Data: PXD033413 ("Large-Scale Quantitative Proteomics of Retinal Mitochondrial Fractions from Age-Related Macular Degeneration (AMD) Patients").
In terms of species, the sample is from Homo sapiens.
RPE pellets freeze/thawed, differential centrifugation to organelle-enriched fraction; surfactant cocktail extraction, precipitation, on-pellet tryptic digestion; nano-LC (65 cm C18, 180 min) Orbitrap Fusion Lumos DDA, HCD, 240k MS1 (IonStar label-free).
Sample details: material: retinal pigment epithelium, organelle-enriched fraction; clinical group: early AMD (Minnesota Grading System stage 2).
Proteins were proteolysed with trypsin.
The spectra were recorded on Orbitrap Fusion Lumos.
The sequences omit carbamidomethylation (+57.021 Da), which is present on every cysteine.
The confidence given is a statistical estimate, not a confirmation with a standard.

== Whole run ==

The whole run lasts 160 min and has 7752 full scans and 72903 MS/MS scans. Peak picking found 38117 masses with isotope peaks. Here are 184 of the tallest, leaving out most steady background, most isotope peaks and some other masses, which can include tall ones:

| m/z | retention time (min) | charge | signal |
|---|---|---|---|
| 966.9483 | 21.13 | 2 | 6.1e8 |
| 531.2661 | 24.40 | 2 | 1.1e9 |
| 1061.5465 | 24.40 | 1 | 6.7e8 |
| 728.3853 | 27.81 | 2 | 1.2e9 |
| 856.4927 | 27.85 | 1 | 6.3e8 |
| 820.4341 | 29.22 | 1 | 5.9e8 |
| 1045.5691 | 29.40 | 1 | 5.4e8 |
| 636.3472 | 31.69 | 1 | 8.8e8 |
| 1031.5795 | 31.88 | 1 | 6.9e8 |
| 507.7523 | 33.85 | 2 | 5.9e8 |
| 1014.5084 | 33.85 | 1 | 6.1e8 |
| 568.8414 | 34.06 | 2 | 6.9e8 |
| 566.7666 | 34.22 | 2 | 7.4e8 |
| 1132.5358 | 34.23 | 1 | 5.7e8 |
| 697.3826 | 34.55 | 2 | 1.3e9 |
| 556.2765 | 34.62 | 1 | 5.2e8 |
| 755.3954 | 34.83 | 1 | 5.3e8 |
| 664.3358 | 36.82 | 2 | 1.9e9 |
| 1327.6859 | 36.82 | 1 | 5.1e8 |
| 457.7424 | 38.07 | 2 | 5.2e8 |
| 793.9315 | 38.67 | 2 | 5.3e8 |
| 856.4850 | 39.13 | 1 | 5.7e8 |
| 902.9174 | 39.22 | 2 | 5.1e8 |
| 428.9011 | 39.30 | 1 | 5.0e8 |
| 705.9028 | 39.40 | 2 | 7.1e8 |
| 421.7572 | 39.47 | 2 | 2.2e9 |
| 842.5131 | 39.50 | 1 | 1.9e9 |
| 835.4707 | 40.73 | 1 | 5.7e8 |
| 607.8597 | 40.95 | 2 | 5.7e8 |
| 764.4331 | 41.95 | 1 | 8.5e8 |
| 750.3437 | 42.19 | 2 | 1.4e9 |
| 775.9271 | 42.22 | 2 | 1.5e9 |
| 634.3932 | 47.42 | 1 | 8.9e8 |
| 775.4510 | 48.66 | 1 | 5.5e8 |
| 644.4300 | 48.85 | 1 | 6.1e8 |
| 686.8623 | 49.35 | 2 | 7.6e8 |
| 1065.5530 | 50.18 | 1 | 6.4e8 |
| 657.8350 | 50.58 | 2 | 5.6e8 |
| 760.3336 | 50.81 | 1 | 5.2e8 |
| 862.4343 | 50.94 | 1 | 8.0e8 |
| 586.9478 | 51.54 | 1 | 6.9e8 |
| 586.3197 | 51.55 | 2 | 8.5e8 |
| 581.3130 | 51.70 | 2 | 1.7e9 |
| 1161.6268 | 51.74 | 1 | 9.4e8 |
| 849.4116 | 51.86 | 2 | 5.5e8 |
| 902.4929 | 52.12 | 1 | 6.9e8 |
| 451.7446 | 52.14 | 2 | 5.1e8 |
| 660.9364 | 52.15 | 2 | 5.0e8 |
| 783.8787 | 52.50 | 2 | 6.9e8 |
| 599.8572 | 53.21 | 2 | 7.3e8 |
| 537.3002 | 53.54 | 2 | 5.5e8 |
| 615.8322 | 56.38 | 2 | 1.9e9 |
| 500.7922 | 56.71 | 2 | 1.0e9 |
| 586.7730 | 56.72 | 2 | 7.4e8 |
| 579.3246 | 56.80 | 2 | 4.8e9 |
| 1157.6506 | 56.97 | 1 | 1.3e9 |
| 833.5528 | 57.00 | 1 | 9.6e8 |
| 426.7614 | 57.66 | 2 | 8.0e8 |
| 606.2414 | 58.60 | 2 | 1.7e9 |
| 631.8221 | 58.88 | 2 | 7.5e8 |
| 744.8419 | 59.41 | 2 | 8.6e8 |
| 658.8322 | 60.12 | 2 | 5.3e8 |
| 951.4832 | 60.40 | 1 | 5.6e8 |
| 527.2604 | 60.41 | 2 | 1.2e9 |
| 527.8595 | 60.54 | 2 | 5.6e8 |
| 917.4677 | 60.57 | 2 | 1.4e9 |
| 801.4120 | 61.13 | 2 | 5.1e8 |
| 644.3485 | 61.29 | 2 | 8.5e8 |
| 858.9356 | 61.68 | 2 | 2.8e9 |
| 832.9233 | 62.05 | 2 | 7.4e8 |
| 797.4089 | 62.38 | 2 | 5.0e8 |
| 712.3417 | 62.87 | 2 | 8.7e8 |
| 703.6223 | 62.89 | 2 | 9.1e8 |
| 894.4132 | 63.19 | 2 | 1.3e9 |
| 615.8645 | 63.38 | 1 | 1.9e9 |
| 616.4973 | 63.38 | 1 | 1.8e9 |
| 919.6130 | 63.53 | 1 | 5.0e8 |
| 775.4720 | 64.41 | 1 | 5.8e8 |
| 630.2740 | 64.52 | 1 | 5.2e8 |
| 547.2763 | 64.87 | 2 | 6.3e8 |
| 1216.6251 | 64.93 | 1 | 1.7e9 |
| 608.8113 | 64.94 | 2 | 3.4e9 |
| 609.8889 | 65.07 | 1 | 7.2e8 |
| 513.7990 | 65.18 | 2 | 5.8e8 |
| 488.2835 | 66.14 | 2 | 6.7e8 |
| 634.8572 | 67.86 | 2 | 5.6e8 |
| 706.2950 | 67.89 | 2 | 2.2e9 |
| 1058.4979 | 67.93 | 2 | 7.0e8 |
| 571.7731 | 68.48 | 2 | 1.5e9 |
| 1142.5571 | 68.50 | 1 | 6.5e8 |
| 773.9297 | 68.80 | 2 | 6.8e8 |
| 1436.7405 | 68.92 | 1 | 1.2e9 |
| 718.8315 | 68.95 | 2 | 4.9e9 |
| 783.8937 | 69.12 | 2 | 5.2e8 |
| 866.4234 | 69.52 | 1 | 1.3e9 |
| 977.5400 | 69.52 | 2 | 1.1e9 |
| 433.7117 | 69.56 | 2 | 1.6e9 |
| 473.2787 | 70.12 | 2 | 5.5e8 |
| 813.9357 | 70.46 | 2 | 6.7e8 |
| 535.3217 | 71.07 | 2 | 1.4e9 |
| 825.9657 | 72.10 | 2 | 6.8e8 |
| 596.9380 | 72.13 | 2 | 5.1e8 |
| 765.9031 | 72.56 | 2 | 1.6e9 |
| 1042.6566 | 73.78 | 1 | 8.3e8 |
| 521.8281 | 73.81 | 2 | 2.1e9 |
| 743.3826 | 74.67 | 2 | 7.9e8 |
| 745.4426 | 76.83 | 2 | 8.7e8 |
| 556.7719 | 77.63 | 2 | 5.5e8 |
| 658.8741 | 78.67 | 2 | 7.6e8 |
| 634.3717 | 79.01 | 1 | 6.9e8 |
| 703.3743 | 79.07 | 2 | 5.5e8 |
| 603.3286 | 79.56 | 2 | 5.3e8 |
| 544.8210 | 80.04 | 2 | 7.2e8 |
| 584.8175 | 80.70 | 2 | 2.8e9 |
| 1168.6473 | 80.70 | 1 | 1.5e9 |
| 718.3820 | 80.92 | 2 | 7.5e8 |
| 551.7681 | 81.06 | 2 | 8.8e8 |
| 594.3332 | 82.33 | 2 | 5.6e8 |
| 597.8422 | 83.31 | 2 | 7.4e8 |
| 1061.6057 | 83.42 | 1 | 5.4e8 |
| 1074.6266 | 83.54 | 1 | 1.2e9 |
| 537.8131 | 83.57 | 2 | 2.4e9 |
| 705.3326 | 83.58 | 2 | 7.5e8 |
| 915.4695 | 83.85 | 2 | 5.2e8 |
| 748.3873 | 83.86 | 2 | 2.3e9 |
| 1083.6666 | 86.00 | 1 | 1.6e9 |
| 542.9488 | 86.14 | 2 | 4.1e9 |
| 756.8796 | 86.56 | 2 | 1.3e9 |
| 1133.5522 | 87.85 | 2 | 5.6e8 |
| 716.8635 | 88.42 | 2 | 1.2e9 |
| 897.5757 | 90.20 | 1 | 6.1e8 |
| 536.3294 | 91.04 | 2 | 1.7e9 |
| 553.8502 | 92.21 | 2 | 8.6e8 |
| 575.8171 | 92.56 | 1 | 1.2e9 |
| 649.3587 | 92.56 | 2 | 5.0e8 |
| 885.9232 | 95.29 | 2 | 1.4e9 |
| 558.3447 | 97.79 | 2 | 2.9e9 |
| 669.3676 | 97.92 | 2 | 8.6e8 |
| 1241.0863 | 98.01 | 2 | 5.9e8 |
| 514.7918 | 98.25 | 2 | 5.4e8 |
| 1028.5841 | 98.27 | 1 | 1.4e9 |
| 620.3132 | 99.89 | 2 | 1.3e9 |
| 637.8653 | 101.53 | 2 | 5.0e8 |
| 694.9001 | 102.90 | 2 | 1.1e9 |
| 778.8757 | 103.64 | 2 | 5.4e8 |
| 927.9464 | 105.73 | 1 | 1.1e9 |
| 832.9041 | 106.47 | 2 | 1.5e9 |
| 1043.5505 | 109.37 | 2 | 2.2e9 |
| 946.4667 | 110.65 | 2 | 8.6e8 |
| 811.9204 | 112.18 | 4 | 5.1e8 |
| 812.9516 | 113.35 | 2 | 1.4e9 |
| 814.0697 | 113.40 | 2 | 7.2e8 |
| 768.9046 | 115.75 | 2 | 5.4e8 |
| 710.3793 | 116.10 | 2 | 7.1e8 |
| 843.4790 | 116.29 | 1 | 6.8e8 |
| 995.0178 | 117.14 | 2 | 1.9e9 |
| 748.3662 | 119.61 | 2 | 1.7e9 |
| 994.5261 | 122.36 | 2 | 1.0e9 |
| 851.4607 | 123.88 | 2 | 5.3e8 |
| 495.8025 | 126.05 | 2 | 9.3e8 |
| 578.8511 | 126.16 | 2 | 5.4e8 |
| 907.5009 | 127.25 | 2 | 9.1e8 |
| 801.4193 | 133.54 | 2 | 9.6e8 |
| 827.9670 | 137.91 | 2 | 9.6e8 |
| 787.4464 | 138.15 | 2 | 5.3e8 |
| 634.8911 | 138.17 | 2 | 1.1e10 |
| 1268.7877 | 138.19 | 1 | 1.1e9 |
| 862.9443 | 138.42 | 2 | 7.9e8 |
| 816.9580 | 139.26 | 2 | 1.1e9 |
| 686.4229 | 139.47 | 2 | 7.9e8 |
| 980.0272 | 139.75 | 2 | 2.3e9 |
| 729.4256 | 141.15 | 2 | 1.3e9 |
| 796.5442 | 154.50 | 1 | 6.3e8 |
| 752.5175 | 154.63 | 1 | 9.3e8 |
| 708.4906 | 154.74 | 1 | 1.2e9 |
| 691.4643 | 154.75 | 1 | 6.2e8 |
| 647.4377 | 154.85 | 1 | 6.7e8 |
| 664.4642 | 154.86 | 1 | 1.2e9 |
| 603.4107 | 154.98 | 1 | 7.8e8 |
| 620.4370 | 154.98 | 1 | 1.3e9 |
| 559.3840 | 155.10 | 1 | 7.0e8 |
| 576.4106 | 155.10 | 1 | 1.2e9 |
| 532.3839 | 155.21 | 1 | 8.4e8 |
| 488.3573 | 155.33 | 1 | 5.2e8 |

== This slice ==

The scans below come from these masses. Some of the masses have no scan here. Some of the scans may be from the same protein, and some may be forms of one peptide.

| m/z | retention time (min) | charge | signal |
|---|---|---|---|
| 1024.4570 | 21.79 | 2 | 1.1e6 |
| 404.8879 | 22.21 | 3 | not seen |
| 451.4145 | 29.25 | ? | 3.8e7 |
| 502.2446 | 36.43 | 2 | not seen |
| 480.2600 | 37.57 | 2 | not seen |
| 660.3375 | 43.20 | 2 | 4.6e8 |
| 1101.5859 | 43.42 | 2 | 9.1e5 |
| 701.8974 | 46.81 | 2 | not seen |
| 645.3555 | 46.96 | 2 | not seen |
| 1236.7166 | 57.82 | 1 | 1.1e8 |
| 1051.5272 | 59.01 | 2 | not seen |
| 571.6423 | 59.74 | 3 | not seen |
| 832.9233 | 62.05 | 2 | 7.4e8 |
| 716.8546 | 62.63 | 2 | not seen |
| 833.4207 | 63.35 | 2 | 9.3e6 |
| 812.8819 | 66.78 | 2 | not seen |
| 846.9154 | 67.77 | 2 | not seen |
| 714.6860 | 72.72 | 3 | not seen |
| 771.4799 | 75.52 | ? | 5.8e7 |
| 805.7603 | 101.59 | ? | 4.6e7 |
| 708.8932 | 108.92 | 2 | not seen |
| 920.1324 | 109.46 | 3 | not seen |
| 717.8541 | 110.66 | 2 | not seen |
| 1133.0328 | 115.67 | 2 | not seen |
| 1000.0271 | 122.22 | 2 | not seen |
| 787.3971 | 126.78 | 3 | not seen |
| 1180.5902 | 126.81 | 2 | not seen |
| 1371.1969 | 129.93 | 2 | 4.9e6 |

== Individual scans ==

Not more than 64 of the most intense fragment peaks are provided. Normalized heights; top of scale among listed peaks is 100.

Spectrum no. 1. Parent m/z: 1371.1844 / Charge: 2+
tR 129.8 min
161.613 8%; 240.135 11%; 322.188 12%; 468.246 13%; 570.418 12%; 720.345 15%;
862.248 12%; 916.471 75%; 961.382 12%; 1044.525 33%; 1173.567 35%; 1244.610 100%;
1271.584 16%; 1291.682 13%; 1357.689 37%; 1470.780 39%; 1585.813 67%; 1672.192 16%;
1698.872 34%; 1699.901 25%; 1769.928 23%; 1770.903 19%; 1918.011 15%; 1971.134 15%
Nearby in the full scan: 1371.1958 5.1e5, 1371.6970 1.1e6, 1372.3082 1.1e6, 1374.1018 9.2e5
Fragment ions:
  720.345 y6
  916.471 y8
  1044.525 y9
  1173.567 y10
  1244.610 y11
  1357.689 y12
  1470.780 y13
  1585.813 y14
  1698.872 y15
  1769.928 y16
  240.135 b2
  468.246 b4
  1271.584 b11
Sequence: [Gln->pyro-Glu]-QKEVNENFAIDLIAEQPVSEVETR
Assignment confidence: near certain, 99%
Not ruled out: none

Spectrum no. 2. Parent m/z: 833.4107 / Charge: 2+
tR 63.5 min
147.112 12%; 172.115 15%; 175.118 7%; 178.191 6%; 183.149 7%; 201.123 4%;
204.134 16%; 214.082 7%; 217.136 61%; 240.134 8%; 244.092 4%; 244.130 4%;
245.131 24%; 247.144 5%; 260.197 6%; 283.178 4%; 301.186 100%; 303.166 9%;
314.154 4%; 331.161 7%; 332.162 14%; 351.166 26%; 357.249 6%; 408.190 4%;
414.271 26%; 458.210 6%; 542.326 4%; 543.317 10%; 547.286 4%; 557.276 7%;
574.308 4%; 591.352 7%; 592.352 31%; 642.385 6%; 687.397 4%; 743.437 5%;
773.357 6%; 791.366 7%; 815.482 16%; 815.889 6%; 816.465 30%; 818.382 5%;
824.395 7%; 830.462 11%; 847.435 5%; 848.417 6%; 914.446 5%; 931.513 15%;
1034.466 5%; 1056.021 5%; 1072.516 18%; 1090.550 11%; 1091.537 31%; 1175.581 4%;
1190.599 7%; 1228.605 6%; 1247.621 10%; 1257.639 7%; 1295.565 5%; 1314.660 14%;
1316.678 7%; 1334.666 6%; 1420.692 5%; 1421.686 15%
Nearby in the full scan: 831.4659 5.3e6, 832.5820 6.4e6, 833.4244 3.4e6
Fragment ions:
  147.112 y1
  204.134 y2
  301.186 y3
  414.271 y4
  543.317 y5
  642.385 y6
  743.437 y7
  830.462 y8
  931.513 y9
  1091.537 y10
  1190.599 y11
  1247.621 y12
  1334.666 y13
  1421.686 y14
  245.131 b2
  332.162 b3
  283.178 y3-18
  314.154 b3-18
  458.210 b5-18
  557.276 b6-18
  217.136 a2
  824.395 p-18^2
  201.123 internal LS
  244.130 internal SGV
  331.161 internal SSGV
Sequence: MLSSGVCTSTVQ[Deamidated]LPGK
Assignment confidence: very likely, 95%
Not ruled out: none

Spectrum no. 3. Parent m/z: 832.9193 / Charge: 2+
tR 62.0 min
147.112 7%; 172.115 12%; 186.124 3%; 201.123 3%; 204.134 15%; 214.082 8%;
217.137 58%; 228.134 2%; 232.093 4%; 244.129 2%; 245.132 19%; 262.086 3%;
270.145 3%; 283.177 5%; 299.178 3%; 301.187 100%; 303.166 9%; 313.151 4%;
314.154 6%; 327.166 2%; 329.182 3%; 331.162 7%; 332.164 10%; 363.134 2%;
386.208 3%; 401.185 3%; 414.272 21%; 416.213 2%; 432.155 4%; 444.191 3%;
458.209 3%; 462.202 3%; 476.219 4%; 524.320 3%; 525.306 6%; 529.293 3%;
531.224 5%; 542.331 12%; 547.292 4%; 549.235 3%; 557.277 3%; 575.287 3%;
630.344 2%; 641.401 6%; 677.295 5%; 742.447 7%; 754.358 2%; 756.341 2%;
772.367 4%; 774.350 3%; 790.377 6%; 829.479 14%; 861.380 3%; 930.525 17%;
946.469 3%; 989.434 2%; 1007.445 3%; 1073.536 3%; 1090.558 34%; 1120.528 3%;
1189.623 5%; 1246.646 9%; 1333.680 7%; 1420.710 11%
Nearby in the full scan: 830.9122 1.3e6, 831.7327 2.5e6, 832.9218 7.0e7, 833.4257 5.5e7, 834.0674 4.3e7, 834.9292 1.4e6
Compared with scan 2, this peptide measures about 0.98 Da lighter. The peaks in common include that scan's b2, b3, y1, y2, y3 and y4. Moved by the same mass: that scan's y5 to 542.331, y6 to 641.401, y7 to 742.447, y8 to 829.479, y9 to 930.525.
Fragment ions:
  147.112 y1
  204.134 y2
  301.187 y3
  414.272 y4
  542.331 y5
  641.401 y6
  742.447 y7
  829.479 y8
  930.525 y9
  1090.558 y10
  1189.623 y11
  1246.646 y12
  1333.680 y13
  1420.710 y14
  245.132 b2
  332.164 b3
  476.219 b5
  575.287 b6
  186.124 y2-18
  283.177 y3-18
  525.306 y5-17
  1073.536 y10-17
  314.154 b3-18
  401.185 b4-18
  458.209 b5-18
  557.277 b6-18
  217.137 a2
  547.292 a6
  201.123 internal LS
  214.082 internal SSG-18
  228.134 internal VQ
  232.093 internal SSG
  244.129 internal SGV
  262.086 internal CT
  329.182 internal TVQ
  331.162 internal SSGV
  416.213 internal STVQ
Sequence: MLSSGVCTSTVQLPGK
Assignment confidence: near certain, 99%
Not ruled out: none

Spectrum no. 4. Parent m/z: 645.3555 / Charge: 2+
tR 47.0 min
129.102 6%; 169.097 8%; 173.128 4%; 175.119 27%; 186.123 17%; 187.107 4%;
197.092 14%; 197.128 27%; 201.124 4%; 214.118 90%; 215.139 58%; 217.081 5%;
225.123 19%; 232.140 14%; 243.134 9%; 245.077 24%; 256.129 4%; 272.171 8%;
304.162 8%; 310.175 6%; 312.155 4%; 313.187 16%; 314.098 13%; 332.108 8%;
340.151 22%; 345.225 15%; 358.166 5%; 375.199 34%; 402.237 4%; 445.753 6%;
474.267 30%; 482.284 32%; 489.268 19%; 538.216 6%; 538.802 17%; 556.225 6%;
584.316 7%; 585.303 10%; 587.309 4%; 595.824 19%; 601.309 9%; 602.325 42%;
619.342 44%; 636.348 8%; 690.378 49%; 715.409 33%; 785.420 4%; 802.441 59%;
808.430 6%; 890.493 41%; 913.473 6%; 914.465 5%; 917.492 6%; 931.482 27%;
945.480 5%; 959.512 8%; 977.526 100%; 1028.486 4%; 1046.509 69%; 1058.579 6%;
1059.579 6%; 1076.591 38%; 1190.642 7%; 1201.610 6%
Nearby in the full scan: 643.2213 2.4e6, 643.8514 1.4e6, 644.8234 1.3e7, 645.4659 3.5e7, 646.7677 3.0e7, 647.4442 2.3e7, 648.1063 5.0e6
Fragment ions:
  175.119 y1
  232.140 y2
  345.225 y3
  482.284 y4
  619.342 y5
  690.378 y6
  402.237 y7^2
  890.493 y8
  445.753 y8^2
  977.526 y9
  489.268 y9^2
  1076.591 y10
  538.802 y10^2
  1190.642 y11
  595.824 y11^2
  214.118 b2
  313.187 b3
  808.430 b8
  1058.579 b10
  959.512 y9-18
  587.309 y11-17^2
  197.092 b2-17
  186.123 a2
  636.348 p-18^2
  169.097 internal VS-18
  173.128 internal SL-28
  187.107 internal VS
  201.124 internal SL
  1059.579 b10+i
Sequence: VNVSSLAHHLGR
Assignment confidence: near certain, 99%
Not ruled out: none

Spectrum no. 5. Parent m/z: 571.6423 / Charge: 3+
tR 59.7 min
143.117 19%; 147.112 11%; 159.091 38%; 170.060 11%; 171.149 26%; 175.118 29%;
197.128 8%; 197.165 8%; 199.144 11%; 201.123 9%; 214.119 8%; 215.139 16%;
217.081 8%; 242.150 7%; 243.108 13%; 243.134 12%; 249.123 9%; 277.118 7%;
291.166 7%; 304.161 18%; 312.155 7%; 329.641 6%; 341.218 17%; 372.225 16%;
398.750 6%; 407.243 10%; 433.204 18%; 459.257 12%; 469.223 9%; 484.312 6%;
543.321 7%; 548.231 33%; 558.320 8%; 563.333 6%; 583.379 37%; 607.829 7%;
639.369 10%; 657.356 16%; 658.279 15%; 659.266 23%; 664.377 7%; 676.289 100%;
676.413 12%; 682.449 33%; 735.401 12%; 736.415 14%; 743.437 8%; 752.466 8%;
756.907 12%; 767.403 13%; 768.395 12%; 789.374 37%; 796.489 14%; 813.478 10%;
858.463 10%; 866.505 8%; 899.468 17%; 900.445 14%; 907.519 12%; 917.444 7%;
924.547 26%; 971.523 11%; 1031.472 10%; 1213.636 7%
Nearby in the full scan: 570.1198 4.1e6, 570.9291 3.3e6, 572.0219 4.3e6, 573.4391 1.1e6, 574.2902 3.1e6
Fragment ions:
  175.118 y1
  304.161 y2
  433.204 y3
  548.231 y4
  676.289 y5
  789.374 y6
  917.444 y7
  1031.472 y8
  484.312 b4
  583.379 b5
  682.449 b6
  796.489 b7
  398.750 b7^2
  924.547 b8
  658.279 y5-18
  659.266 y5-17
  329.641 y5-18^2
  907.519 b8-17
  171.149 internal VV-28
  199.144 internal VV
  214.119 internal VN
  215.139 internal LE-28
  242.150 internal QI
  243.108 internal NQ
  243.134 internal LE
Sequence: KILEVVNQIQDEER
Assignment confidence: near certain, 99%
Not ruled out: none

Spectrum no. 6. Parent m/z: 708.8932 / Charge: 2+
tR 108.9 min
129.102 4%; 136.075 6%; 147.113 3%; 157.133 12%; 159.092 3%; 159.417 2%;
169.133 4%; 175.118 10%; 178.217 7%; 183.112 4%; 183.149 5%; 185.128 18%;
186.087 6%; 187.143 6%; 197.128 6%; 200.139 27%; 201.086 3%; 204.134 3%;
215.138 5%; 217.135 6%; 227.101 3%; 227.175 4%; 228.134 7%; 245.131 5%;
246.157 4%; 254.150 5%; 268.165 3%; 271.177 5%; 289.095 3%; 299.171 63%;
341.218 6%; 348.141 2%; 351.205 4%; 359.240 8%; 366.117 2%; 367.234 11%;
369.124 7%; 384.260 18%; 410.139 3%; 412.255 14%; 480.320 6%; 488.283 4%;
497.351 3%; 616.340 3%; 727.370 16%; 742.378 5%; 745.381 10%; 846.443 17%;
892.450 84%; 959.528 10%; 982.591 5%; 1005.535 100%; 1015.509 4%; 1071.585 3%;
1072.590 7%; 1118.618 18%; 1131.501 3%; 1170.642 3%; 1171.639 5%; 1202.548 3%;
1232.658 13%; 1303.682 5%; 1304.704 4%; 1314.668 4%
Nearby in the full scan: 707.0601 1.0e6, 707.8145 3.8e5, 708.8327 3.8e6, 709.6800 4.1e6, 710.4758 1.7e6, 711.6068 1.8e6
Fragment ions:
  175.118 y1
  246.157 y2
  359.240 y3
  488.283 y4
  616.340 y5
  745.381 y6
  892.450 y7
  1005.535 y8
  1118.618 y9
  1232.658 y10
  185.128 b2
  299.171 b3
  412.255 b4
  1171.639 b10
  727.370 y6-18
  157.133 a2
  271.177 a3
  384.260 a4
  186.087 internal AN
  200.139 internal NI-28
  227.175 internal IL
  228.134 internal NI
  341.218 internal NIL
Sequence: LANILFT[Formyl]QELAR
Assignment confidence: very likely, 90%
Not ruled out: none

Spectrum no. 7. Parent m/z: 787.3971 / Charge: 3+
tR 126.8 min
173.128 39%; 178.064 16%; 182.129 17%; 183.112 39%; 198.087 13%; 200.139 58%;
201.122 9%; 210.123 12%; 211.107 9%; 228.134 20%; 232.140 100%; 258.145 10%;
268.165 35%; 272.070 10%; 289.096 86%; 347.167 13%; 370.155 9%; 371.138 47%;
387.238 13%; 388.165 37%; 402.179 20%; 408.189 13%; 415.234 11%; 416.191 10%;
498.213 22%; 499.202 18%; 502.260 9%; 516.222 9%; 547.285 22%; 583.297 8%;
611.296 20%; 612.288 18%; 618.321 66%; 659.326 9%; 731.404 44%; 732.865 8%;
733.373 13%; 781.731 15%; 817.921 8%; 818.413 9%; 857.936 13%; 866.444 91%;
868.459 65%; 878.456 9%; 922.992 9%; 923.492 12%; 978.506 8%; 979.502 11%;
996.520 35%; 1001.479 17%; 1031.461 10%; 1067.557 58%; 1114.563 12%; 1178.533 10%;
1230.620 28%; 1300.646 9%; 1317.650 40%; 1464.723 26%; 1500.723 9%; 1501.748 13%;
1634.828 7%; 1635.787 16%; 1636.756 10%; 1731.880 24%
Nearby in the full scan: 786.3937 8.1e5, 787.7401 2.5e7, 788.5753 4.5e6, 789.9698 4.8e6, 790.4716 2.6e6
Fragment ions:
  232.140 y2
  347.167 y3
  547.285 y5
  618.321 y6
  731.404 y7
  868.459 y8
  996.520 y9
  1067.557 y10
  1230.620 y11
  1317.650 y12
  659.326 y12^2
  1464.723 y13
  732.865 y13^2
  1634.828 y15
  817.921 y15^2
  1731.880 y16
  866.444 y16^2
  922.992 y17^2
  228.134 b2
  388.165 b3
  516.222 b4
  978.506 y9-18
  979.502 y9-17
  857.936 y16-17^2
  210.123 b2-18
  211.107 b2-17
  370.155 b3-18
  371.138 b3-17
  498.213 b4-18
  499.202 b4-17
  611.296 b5-18
  878.456 b8-18
  200.139 a2
  781.731 p-17^3
  268.165 internal LPG
  289.096 internal CQ
  402.179 internal CQL
  415.234 internal PGLF
  733.373 y13^2+i
  923.492 y17^2+i
Sequence: QVCQLPGLFSYAQHIASIDGR
Assignment confidence: near certain, 99%
Not ruled out: none
Likely co-fragmented peptide: TVGLGDAISAEGLFYSEVHPHY, 3+, precursor 788.05. Ions: b2 201.122, b3 258.145, y3 416.191, y8 1031.461, y9 1178.533

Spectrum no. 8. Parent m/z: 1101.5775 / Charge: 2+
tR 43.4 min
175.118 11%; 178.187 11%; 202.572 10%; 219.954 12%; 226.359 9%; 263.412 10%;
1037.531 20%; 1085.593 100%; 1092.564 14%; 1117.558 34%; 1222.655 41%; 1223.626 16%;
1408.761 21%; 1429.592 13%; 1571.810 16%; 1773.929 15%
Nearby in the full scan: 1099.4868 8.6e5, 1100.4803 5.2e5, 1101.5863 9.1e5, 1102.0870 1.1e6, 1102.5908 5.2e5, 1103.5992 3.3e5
Fragment ions:
  175.118 y1
  1085.593 y10
  1222.655 y11
  1408.761 y13
  1571.810 y14
  1773.929 y16
  1037.531 y20^2
  1117.558 b11
  1092.564 p-18^2
Sequence: KGSGVTTYSVHPGTVQSELVR
Assignment confidence: very likely, 90%
Not ruled out: none

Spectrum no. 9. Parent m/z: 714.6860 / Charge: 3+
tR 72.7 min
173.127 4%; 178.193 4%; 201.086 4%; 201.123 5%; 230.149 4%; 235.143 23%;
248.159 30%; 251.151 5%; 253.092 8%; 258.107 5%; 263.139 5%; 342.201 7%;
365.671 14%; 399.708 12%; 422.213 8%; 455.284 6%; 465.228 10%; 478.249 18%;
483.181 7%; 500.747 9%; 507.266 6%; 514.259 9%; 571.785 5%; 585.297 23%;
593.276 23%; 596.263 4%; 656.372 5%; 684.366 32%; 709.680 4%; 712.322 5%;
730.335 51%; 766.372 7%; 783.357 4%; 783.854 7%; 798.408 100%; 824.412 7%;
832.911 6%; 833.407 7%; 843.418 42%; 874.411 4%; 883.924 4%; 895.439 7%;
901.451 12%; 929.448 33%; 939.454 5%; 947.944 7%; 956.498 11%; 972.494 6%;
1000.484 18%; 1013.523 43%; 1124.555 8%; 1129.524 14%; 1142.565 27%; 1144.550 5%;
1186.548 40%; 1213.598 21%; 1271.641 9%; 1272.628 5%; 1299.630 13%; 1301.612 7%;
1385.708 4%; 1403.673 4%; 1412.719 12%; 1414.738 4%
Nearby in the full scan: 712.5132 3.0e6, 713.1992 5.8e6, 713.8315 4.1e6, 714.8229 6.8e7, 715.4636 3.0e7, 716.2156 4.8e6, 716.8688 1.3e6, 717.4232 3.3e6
Fragment ions:
  248.159 y2
  478.249 y4
  593.276 y5
  730.335 y6
  365.671 y6^2
  843.418 y7
  422.213 y7^2
  956.498 y8
  1013.523 y9
  507.266 y9^2
  1142.565 y10
  571.785 y10^2
  1213.598 y11
  514.259 b4
  585.297 b5
  684.366 b6
  798.408 b7
  399.708 b7^2
  929.448 b8
  465.228 b8^2
  1000.484 b9
  500.747 b9^2
  1129.524 b10
  1186.548 b11
  1299.630 b12
  1412.719 b13
  832.911 b15^2
  947.944 b17^2
  230.149 y2-18
  712.322 y6-18
  1124.555 y10-18
  656.372 a6
  901.451 a8
  972.494 a9
  1271.641 a12
  201.086 internal EA
  251.151 internal IH
  253.092 internal HD
  258.107 internal AEG
  483.181 internal HDTE
  833.407 b15^2+i
Sequence: ERVEAVNMAEGIIHDTETK
Assignment confidence: near certain, 98%
Not ruled out: none

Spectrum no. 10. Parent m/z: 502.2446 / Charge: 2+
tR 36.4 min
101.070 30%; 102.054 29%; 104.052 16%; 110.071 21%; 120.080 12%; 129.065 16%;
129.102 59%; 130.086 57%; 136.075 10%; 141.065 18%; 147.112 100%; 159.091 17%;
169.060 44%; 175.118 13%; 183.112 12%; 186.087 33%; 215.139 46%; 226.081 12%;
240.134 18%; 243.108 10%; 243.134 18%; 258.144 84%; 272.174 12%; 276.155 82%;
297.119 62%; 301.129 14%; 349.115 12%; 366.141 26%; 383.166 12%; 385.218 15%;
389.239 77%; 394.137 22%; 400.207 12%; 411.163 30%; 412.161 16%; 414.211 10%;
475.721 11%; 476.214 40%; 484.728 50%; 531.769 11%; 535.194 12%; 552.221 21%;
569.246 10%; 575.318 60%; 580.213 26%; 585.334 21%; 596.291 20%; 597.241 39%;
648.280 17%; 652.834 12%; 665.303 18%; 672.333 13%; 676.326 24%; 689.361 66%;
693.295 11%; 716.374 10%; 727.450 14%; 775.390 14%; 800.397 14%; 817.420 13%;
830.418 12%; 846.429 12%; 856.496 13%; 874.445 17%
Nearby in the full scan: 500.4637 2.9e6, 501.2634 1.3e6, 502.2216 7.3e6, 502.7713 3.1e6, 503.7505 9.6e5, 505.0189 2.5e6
Fragment ions:
  147.112 y1
  276.155 y2
  389.239 y3
  575.318 y4
  689.361 y5
  817.420 y6
  874.445 y7
  129.102 y1-18
  130.086 y1-17
  258.144 y2-18
  672.333 y5-17
  800.397 y6-17
  400.207 y6-18^2
  169.060 b2-18
  297.119 b3-18
  411.163 b4-18
  597.241 b5-18
  102.054 a1
  186.087 internal GQ
  215.139 internal LE-28
  243.108 internal QN
  243.134 internal LE
  301.129 internal NW
  414.211 internal NWL
  101.070 immonium Q
  159.091 immonium W
Sequence: EGQNWLEK
Assignment confidence: near certain, 99%
Not ruled out: none

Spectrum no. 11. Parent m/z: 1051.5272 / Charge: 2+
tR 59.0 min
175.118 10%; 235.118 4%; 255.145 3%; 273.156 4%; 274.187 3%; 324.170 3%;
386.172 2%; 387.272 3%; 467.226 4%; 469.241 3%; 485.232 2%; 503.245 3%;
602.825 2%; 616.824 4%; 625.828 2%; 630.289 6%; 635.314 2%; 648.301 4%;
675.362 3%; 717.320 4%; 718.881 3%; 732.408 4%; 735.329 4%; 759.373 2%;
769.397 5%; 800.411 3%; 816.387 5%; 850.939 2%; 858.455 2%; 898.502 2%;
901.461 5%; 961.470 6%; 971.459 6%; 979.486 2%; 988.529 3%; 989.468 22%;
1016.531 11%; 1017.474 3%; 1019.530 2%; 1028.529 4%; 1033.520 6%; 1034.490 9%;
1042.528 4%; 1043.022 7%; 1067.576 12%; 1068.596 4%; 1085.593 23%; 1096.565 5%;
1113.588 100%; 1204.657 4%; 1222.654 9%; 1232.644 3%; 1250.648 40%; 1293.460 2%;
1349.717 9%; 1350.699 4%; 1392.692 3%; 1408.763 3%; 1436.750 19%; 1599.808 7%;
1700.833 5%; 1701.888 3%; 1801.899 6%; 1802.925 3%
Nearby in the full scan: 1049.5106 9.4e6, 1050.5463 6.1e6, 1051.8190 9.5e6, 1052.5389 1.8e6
Fragment ions:
  175.118 y1
  274.187 y2
  387.272 y3
  858.455 y7
  1016.531 y9
  1113.588 y10
  1250.648 y11
  625.828 y11^2
  1349.717 y12
  675.362 y12^2
  1436.750 y13
  718.881 y13^2
  1599.808 y14
  800.411 y14^2
  850.939 y15^2
  1801.899 y16
  901.461 y16^2
  503.245 b6
  989.468 b10
  1096.565 y10-17
  1232.644 y11-18
  616.824 y11-18^2
  485.232 b6-18
  648.301 b7-18
  735.329 b8-18
  971.459 b10-18
  961.470 a10
  1042.528 p-18^2
  1043.022 p-17^2
  235.118 internal HP
Sequence: GSGVTTYSVHPGTVQS[Formyl]ELVR
Assignment confidence: likely, 80%
Not ruled out: GSGVTTYSVHPGT[Formyl]VQSELVR [long shot, 5%]
The site of the modification is ambiguous.

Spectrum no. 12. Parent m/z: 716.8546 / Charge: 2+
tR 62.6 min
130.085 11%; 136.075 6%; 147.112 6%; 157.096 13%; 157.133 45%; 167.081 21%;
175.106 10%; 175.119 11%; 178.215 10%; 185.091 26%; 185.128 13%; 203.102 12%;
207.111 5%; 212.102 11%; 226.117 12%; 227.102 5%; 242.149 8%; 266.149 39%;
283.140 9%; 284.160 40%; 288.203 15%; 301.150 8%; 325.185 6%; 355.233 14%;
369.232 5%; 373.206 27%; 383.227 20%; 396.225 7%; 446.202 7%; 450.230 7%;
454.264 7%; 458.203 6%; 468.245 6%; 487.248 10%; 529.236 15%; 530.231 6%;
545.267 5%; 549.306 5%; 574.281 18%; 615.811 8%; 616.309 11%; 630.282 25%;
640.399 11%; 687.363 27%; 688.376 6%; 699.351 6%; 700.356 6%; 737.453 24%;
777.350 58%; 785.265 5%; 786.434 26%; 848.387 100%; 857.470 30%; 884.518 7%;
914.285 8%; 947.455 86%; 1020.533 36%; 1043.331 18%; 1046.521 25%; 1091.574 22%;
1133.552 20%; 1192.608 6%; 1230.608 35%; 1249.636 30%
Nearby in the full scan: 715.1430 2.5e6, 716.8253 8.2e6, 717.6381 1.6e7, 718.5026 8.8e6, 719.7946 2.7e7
Fragment ions:
  175.119 y1
  458.203 y4
  529.236 y5
  630.282 y6
  777.350 y7
  848.387 y8
  947.455 y9
  1046.521 y10
  1133.552 y11
  1230.608 y12
  615.811 y12^2
  203.102 b2
  185.091 b2-18
  468.245 b5-18
  175.106 a2
  266.149 internal PSV-18
  284.160 internal PSV
  383.227 internal PSVV
  454.264 internal PSVVA
  616.309 y12^2+i
Sequence: TTPSVVAFTAD[Dehydrated]GER
Assignment confidence: likely, 75%
Not ruled out: TTPSVVAFTADGE[Dehydrated]R [long shot, 10%]
The site of the modification is ambiguous.

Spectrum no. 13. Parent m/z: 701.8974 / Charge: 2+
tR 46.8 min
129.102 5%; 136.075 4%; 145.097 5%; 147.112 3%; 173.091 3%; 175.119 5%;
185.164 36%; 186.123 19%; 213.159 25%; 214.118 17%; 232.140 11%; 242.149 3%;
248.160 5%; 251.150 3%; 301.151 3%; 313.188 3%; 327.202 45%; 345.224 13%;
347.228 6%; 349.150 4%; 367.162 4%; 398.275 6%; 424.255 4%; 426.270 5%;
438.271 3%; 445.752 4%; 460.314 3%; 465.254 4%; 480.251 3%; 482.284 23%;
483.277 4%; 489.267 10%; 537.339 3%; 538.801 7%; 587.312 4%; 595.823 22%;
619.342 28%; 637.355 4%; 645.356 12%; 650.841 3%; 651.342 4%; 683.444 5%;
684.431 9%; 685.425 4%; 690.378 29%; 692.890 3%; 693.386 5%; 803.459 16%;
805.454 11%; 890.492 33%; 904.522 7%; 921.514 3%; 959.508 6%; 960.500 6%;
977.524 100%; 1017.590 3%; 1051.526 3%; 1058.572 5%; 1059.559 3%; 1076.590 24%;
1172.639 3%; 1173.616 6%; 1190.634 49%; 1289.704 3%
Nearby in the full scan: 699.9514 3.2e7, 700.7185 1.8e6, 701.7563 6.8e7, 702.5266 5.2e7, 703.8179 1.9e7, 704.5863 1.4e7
Relative to scan 4, the neutral mass is about 113.08 Da heavier. The peaks in common include that scan's y8, y8^2, y9, y9^2, y10, y10^2, y11 and y11^2. Shifted by that mass: scan 4's b2 to 327.202 (b3 here), b3 to 426.270 (b4 here), b8 to 921.514 (b9 here).
Fragment ions:
  175.119 y1
  232.140 y2
  345.224 y3
  482.284 y4
  619.342 y5
  690.378 y6
  803.459 y7
  890.492 y8
  445.752 y8^2
  977.524 y9
  489.267 y9^2
  1076.590 y10
  538.801 y10^2
  1190.634 y11
  595.823 y11^2
  1289.704 y12
  645.356 y12^2
  213.159 b2
  327.202 b3
  426.270 b4
  921.514 b9
  1058.572 b10
  465.254 y4-17
  959.508 y9-18
  960.500 y9-17
  1059.559 y10-17
  1173.616 y11-17
  587.312 y11-17^2
  185.164 a2
  398.275 a4
  692.890 p-18^2
  693.386 p-17^2
  186.123 internal VN-28
  214.118 internal VN
  251.150 internal HL
  301.151 internal NVS
  313.188 internal VNV
Sequence: IVNVSSLAHHLGR
Assignment confidence: near certain, 99%
Not ruled out: none

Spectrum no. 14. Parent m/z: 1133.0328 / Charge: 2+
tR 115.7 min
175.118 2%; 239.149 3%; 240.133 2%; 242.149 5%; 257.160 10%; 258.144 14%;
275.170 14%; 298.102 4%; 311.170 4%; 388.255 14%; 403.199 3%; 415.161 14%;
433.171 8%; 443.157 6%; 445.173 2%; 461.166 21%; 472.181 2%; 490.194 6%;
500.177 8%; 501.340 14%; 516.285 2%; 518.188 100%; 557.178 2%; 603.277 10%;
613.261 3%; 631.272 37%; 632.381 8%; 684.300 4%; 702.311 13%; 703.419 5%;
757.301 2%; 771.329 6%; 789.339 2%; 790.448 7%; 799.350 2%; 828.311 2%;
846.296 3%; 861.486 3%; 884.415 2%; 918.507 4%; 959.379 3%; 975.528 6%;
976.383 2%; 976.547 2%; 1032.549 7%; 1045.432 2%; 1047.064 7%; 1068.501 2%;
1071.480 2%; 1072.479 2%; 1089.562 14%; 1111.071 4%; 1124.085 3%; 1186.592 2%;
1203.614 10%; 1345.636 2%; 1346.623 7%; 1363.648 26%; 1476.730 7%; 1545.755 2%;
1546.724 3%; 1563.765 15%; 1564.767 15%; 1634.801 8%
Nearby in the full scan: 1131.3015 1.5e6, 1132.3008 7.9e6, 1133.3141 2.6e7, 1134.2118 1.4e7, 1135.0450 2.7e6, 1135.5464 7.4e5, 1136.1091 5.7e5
Fragment ions:
  275.170 y2
  388.255 y3
  501.340 y4
  632.381 y5
  703.419 y6
  790.448 y7
  861.486 y8
  918.507 y9
  975.528 y10
  1032.549 y11
  1089.562 y12
  1203.614 y13
  1363.648 y14
  1476.730 y15
  1563.765 y16
  1634.801 y17
  298.102 b3
  461.166 b4
  518.188 b5
  631.272 b6
  702.311 b7
  789.339 b8
  257.160 y2-18
  258.144 y2-17
  1186.592 y13-17
  1345.636 y14-18
  1346.623 y14-17
  1545.755 y16-18
  1546.724 y16-17
  443.157 b4-18
  500.177 b5-18
  613.261 b6-18
  684.300 b7-18
  771.329 b8-18
  884.415 b9-18
  1045.432 b10-17
  433.171 a4
  490.194 a5
  603.277 a6
  242.149 internal IQ
  403.199 internal SAML
  1564.767 y16+i
Sequence: [Gln->pyro-Glu]-QGEYGLASICNGGGGASAMLIQK
Assignment confidence: near certain, 99%
Not ruled out: none

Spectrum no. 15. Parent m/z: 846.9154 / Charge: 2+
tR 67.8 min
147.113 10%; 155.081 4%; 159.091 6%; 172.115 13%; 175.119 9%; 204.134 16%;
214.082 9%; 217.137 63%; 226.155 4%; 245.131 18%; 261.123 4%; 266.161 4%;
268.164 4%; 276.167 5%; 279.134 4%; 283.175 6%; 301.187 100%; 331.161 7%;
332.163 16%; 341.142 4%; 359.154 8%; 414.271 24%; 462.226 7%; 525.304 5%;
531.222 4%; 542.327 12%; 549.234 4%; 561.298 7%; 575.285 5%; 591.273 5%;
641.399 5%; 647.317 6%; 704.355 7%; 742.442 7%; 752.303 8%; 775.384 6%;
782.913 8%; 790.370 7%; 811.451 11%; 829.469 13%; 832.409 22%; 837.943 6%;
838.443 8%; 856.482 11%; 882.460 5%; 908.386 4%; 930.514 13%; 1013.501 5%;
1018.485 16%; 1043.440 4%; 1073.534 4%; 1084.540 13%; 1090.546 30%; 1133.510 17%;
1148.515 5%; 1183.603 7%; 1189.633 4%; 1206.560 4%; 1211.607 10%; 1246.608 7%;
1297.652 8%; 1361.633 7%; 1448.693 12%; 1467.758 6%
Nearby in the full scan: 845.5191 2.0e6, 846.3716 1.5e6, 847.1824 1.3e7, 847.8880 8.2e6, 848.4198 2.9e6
Compared with scan 3, this peptide measures about 27.99 Da heavier. Shared peaks include scan 3's y4, y5, y6, y7, y8, y9, y10 and y11. Shifted by that mass: that scan's y14 to 1448.693.
Fragment ions:
  147.113 y1
  204.134 y2
  301.187 y3
  414.271 y4
  542.327 y5
  641.399 y6
  742.442 y7
  829.469 y8
  930.514 y9
  1090.546 y10
  1189.633 y11
  1448.693 y14
  245.131 b2
  332.163 b3
  283.175 y3-18
  525.304 y5-17
  1073.534 y10-17
  1133.510 b11-18
  217.137 a2
  155.081 internal PG
  268.164 internal LPG
  359.154 internal SS[Formyl]GV
Sequence: MLSS[Formyl]GVCTSTVQLPGK
Assignment confidence: very likely, 85%
Not ruled out: none

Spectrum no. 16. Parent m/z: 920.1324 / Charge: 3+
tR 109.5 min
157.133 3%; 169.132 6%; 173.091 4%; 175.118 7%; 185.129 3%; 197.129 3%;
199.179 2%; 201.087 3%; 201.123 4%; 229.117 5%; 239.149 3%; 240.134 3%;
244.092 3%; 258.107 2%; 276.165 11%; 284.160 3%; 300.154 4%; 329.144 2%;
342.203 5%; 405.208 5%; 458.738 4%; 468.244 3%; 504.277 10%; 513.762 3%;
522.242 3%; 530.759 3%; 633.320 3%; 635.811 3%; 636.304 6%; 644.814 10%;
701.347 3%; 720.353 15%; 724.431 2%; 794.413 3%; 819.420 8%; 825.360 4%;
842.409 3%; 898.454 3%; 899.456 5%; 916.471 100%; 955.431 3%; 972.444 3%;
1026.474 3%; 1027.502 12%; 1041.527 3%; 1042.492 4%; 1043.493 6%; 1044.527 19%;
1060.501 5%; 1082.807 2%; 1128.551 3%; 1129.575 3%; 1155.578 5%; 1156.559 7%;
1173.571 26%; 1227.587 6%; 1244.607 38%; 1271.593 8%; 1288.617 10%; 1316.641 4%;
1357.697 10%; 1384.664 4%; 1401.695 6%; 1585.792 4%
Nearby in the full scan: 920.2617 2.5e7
Relative to scan 1, this peptide measures about 17.02 Da heavier. Recurring here: that scan's y6, y8, y9, y11 and y12. Shifted by that mass: that scan's b11 to 1288.617.
Fragment ions:
  175.118 y1
  276.165 y2
  405.208 y3
  504.277 y4
  633.320 y5
  720.353 y6
  819.420 y7
  916.471 y8
  458.738 y8^2
  1044.527 y9
  1244.607 y11
  1357.697 y12
  842.409 b7
  1060.501 b9
  530.759 b9^2
  1173.571 b10
  1288.617 b11
  644.814 b11^2
  1401.695 b12
  701.347 b12^2
  1585.792 b14
  898.454 y8-18
  899.456 y8-17
  1027.502 y9-17
  513.762 y9-18^2
  1227.587 y11-17
  1128.551 y20-18^2
  239.149 b2-18
  240.134 b2-17
  468.244 b4-17
  825.360 b7-17
  972.444 b8-17
  1042.492 b9-18
  1043.493 b9-17
  522.242 b9-17^2
  1155.578 b10-18
  1156.559 b10-17
  1271.593 b11-17
  635.811 b11-18^2
  636.304 b11-17^2
  1384.664 b12-17
  157.133 internal AI-28
  169.132 internal PV-28
  173.091 internal AE-28
  185.129 internal AI
  197.129 internal PV
  201.087 internal AE
  201.123 internal EV-28
  229.117 internal EV
  244.092 internal NE
  258.107 internal EQ
  284.160 internal PVS
  300.154 internal AID
  329.144 internal AEQ
  342.203 internal IDL
Sequence: QKEVNENFAIDLIAEQPVSEVETR
Assignment confidence: near certain, 99%
Not ruled out: none

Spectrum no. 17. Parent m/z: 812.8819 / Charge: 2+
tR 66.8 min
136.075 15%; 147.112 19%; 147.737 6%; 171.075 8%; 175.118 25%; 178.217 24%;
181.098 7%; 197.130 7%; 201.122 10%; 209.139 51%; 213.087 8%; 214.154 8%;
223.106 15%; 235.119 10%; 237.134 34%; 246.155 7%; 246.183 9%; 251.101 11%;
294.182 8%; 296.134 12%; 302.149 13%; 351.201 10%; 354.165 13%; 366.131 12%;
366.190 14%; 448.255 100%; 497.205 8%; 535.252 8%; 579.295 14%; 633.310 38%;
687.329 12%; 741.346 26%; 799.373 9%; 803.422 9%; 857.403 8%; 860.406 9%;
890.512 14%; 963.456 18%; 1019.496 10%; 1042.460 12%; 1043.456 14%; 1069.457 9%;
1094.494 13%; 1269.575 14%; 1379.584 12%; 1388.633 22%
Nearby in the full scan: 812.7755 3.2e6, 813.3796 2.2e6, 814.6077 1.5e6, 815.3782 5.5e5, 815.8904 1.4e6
Fragment ions:
  147.112 y1
  246.183 y2
  963.456 y8
  1094.494 y9
  1388.633 y11
  237.134 b2
  1379.584 b11
  366.190 b3-18
  209.139 a2
Sequence: HVFFMNSCNLEVK
Assignment confidence: very likely, 90%
Not ruled out: none

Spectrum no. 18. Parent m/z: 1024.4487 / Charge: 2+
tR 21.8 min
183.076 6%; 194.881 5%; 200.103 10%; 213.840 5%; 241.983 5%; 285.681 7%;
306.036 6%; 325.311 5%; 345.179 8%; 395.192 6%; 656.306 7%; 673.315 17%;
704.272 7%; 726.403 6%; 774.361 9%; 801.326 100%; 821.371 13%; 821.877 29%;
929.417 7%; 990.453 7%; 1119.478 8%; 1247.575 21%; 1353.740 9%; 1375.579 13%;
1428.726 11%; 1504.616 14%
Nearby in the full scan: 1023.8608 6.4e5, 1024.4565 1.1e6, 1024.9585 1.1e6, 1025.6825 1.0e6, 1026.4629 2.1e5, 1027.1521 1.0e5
Fragment ions:
  704.272 y7
  801.326 y8
  929.417 y9
  1375.579 y13
  1504.616 y14
  200.103 b2
  673.315 b6
  774.361 b7
  1119.478 b10
  1247.575 b11
  183.076 b2-17
  345.179 internal TDK
  395.192 internal PPAE
Sequence: AQTDKETSEEKPPAEGSED
Assignment confidence: near certain, 99%
Not ruled out: none

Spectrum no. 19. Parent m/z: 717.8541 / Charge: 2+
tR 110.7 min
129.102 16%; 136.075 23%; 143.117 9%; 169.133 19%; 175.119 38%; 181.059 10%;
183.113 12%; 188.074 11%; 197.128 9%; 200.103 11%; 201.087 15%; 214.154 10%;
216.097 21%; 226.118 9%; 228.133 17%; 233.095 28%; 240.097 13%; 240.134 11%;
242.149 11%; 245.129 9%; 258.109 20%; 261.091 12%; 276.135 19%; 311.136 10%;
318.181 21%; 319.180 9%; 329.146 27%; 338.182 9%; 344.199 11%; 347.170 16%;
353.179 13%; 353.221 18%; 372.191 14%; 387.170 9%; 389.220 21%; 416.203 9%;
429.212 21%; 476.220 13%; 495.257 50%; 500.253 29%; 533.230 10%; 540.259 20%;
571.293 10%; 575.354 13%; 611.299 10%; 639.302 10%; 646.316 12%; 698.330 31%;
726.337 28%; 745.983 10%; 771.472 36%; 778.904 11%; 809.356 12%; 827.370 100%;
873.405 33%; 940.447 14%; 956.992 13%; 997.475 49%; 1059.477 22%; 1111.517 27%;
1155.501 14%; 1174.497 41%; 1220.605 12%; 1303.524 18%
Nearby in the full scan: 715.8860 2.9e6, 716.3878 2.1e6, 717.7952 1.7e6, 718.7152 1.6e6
Fragment ions:
  175.119 y1
  338.182 y2
  611.299 y4
  698.330 y5
  827.370 y6
  940.447 y7
  997.475 y8
  1111.517 y9
  495.257 b5
  809.356 y6-18
  183.113 a2
  136.075 immonium Y
Sequence: [Gln->pyro-Glu]-QVINGIESCLYR
Assignment confidence: near certain, 99%
Not ruled out: none

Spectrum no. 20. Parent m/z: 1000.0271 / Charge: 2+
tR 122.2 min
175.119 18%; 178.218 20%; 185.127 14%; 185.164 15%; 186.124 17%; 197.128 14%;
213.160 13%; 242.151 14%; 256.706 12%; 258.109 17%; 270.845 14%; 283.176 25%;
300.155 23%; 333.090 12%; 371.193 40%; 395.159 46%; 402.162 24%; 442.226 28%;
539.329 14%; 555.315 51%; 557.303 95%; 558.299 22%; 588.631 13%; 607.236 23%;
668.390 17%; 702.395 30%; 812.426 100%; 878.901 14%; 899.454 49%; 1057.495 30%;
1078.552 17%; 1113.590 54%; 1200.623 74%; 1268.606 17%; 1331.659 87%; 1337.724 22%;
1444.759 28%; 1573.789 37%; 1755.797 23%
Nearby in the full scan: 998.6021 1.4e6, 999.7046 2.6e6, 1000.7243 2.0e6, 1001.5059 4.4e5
Fragment ions:
  175.119 y1
  557.303 y5
  812.426 y8
  899.454 y9
  1113.590 y11
  1200.623 y12
  1331.659 y13
  1444.759 y14
  1573.789 y15
  185.127 b2
  555.315 b5
  668.390 b6
  242.151 internal IQ
  258.109 internal QE
  371.193 internal IQE
Sequence: LAIQEIMSLTSPSAPPTSR
Assignment confidence: near certain, 99%
Not ruled out: none

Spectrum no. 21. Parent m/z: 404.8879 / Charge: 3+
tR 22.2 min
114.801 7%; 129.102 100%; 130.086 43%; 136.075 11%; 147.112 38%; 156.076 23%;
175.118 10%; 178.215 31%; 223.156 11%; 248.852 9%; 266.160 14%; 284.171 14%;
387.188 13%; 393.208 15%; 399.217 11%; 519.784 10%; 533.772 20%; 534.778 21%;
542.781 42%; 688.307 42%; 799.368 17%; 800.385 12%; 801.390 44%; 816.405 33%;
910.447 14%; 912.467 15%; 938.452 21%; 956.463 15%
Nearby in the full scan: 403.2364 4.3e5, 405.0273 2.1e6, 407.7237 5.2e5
Fragment ions:
  147.112 y1
  284.171 y2
  542.781 y8^2
  816.405 b6
  533.772 b8^2
  129.102 y1-18
  130.086 y1-17
  266.160 y2-18
  799.368 b6-17
  912.467 b7-17
Sequence: KCLREEIHK
Assignment confidence: near certain, 99%
Not ruled out: none

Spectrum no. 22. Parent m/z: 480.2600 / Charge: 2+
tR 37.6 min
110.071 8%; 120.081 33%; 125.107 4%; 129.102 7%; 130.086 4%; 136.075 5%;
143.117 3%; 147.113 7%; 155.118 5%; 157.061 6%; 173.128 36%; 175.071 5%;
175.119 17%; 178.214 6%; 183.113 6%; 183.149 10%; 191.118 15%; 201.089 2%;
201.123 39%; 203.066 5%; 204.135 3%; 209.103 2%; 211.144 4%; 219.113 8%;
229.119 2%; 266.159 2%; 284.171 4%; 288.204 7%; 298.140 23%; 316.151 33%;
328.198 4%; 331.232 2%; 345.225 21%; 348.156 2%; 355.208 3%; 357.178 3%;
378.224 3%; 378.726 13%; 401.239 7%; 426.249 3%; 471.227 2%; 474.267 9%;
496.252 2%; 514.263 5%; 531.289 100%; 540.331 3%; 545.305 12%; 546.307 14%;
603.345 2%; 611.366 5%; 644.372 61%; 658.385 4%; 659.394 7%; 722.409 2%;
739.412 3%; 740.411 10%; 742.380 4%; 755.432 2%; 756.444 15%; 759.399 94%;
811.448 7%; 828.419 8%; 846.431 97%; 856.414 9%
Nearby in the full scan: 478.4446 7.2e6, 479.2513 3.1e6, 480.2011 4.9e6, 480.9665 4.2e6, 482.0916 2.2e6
Fragment ions:
  175.119 y1
  288.204 y2
  345.225 y3
  474.267 y4
  531.289 y5
  644.372 y6
  759.399 y7
  846.431 y8
  201.123 b2
  316.151 b3
  328.198 y3-17
  514.263 y5-17
  828.419 y8-18
  183.113 b2-18
  298.140 b3-18
  173.128 a2
  175.071 internal SD-28
  203.066 internal SD
  229.119 internal DI
  357.178 internal IGEG
Sequence: LSDIGEGIR
Assignment confidence: near certain, 99%
Not ruled out: none

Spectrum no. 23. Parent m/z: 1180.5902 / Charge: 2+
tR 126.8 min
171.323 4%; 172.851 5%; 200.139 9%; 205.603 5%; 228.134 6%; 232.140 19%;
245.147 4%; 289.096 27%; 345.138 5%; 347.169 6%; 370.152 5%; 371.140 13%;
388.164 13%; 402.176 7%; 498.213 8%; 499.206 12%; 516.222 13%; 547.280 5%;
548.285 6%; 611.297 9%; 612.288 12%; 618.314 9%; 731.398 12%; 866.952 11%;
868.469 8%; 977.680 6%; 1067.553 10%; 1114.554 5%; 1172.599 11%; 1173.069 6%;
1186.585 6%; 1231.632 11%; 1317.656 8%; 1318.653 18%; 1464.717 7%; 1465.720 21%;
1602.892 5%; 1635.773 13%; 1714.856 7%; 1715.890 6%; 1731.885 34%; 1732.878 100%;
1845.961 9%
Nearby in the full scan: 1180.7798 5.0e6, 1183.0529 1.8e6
The same neutral mass as scan 7, in a different charge state and at about the same time. The peaks in common include scan 7's y5, y6, y7, y8, y10, y12, y13 and y16.
Fragment ions:
  232.140 y2
  347.169 y3
  547.280 y5
  618.314 y6
  731.398 y7
  868.469 y8
  1067.553 y10
  1317.656 y12
  1464.717 y13
  1731.885 y16
  228.134 b2
  388.164 b3
  516.222 b4
  1714.856 y16-17
  370.152 b3-18
  371.140 b3-17
  498.213 b4-18
  499.206 b4-17
  611.297 b5-18
  612.288 b5-17
  200.139 a2
  289.096 internal CQ
  402.176 internal CQL
Sequence: QVCQLPGLFSYAQHIASIDGR
Assignment confidence: near certain, 99%
Not ruled out: none

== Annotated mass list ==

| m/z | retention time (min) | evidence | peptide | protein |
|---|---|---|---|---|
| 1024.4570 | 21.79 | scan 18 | AQTDKETSEEKPPAEGSED | TEX2 |
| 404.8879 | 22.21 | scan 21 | KCLREEIHK | TMED10 |
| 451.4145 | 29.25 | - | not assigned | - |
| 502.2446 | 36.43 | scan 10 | EGQNWLEK | SEC11C |
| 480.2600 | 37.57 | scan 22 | LSDIGEGIR | DBT |
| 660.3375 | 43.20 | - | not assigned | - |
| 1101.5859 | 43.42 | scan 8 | KGSGVTTYSVHPGTVQSELVR | RDH11 |
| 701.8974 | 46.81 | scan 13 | IVNVSSLAHHLGR | RDH11 |
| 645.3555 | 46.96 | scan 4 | VNVSSLAHHLGR | RDH11 |
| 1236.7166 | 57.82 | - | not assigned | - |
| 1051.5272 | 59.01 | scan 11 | GSGVTTYSVHPGTVQS[Formyl]ELVR (site uncertain) | RDH11 |
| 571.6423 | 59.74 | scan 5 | KILEVVNQIQDEER | ENDOD1 |
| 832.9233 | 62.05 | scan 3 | MLSSGVCTSTVQLPGK | RDH11 |
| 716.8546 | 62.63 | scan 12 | TTPSVVAFTAD[Dehydrated]GER (site uncertain) | HSPA9 |
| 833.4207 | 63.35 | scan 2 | MLSSGVCTSTVQ[Deamidated]LPGK | RDH11 |
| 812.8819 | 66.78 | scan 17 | HVFFMNSCNLEVK | SLC44A3 |
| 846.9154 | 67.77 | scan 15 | MLSS[Formyl]GVCTSTVQLPGK | RDH11 |
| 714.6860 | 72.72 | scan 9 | ERVEAVNMAEGIIHDTETK | HSPA9 |
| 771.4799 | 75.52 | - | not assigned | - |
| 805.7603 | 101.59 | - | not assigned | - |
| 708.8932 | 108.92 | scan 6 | LANILFT[Formyl]QELAR | RDH11 |
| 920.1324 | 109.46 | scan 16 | QKEVNENFAIDLIAEQPVSEVETR | NDUFS6 |
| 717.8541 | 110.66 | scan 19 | [Gln->pyro-Glu]-QVINGIESCLYR | ENDOD1 |
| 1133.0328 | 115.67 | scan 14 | [Gln->pyro-Glu]-QGEYGLASICNGGGGASAMLIQK | ACAT1 |
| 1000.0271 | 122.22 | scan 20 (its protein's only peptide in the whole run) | LAIQEIMSLTSPSAPPTSR | PPFIA1 (rests on one peptide) |
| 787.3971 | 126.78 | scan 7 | QVCQLPGLFSYAQHIASIDGR | MTCH2 |
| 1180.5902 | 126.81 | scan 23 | QVCQLPGLFSYAQHIASIDGR | MTCH2 |
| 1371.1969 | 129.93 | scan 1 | [Gln->pyro-Glu]-QKEVNENFAIDLIAEQPVSEVETR | NDUFS6 |

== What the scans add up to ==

- Scans 2, 3, 4, 6, 8, 11, 13 and 15: 6 peptides of Retinol dehydrogenase 11 (RDH11, Q8TC12). These scans cover residues 27-42, 172-184, 207-218 and 221-241 of its 318 residues.
- Scans 5 and 19: 2 peptides of Endonuclease domain-containing 1 protein (ENDOD1, O94919). These scans cover residues 281-294 and 367-378 of its 500 residues.
- Scans 9 and 12: 2 peptides of Stress-70 protein, mitochondrial (HSPA9, P38646). These scans cover residues 86-99 and 577-595 of its 679 residues.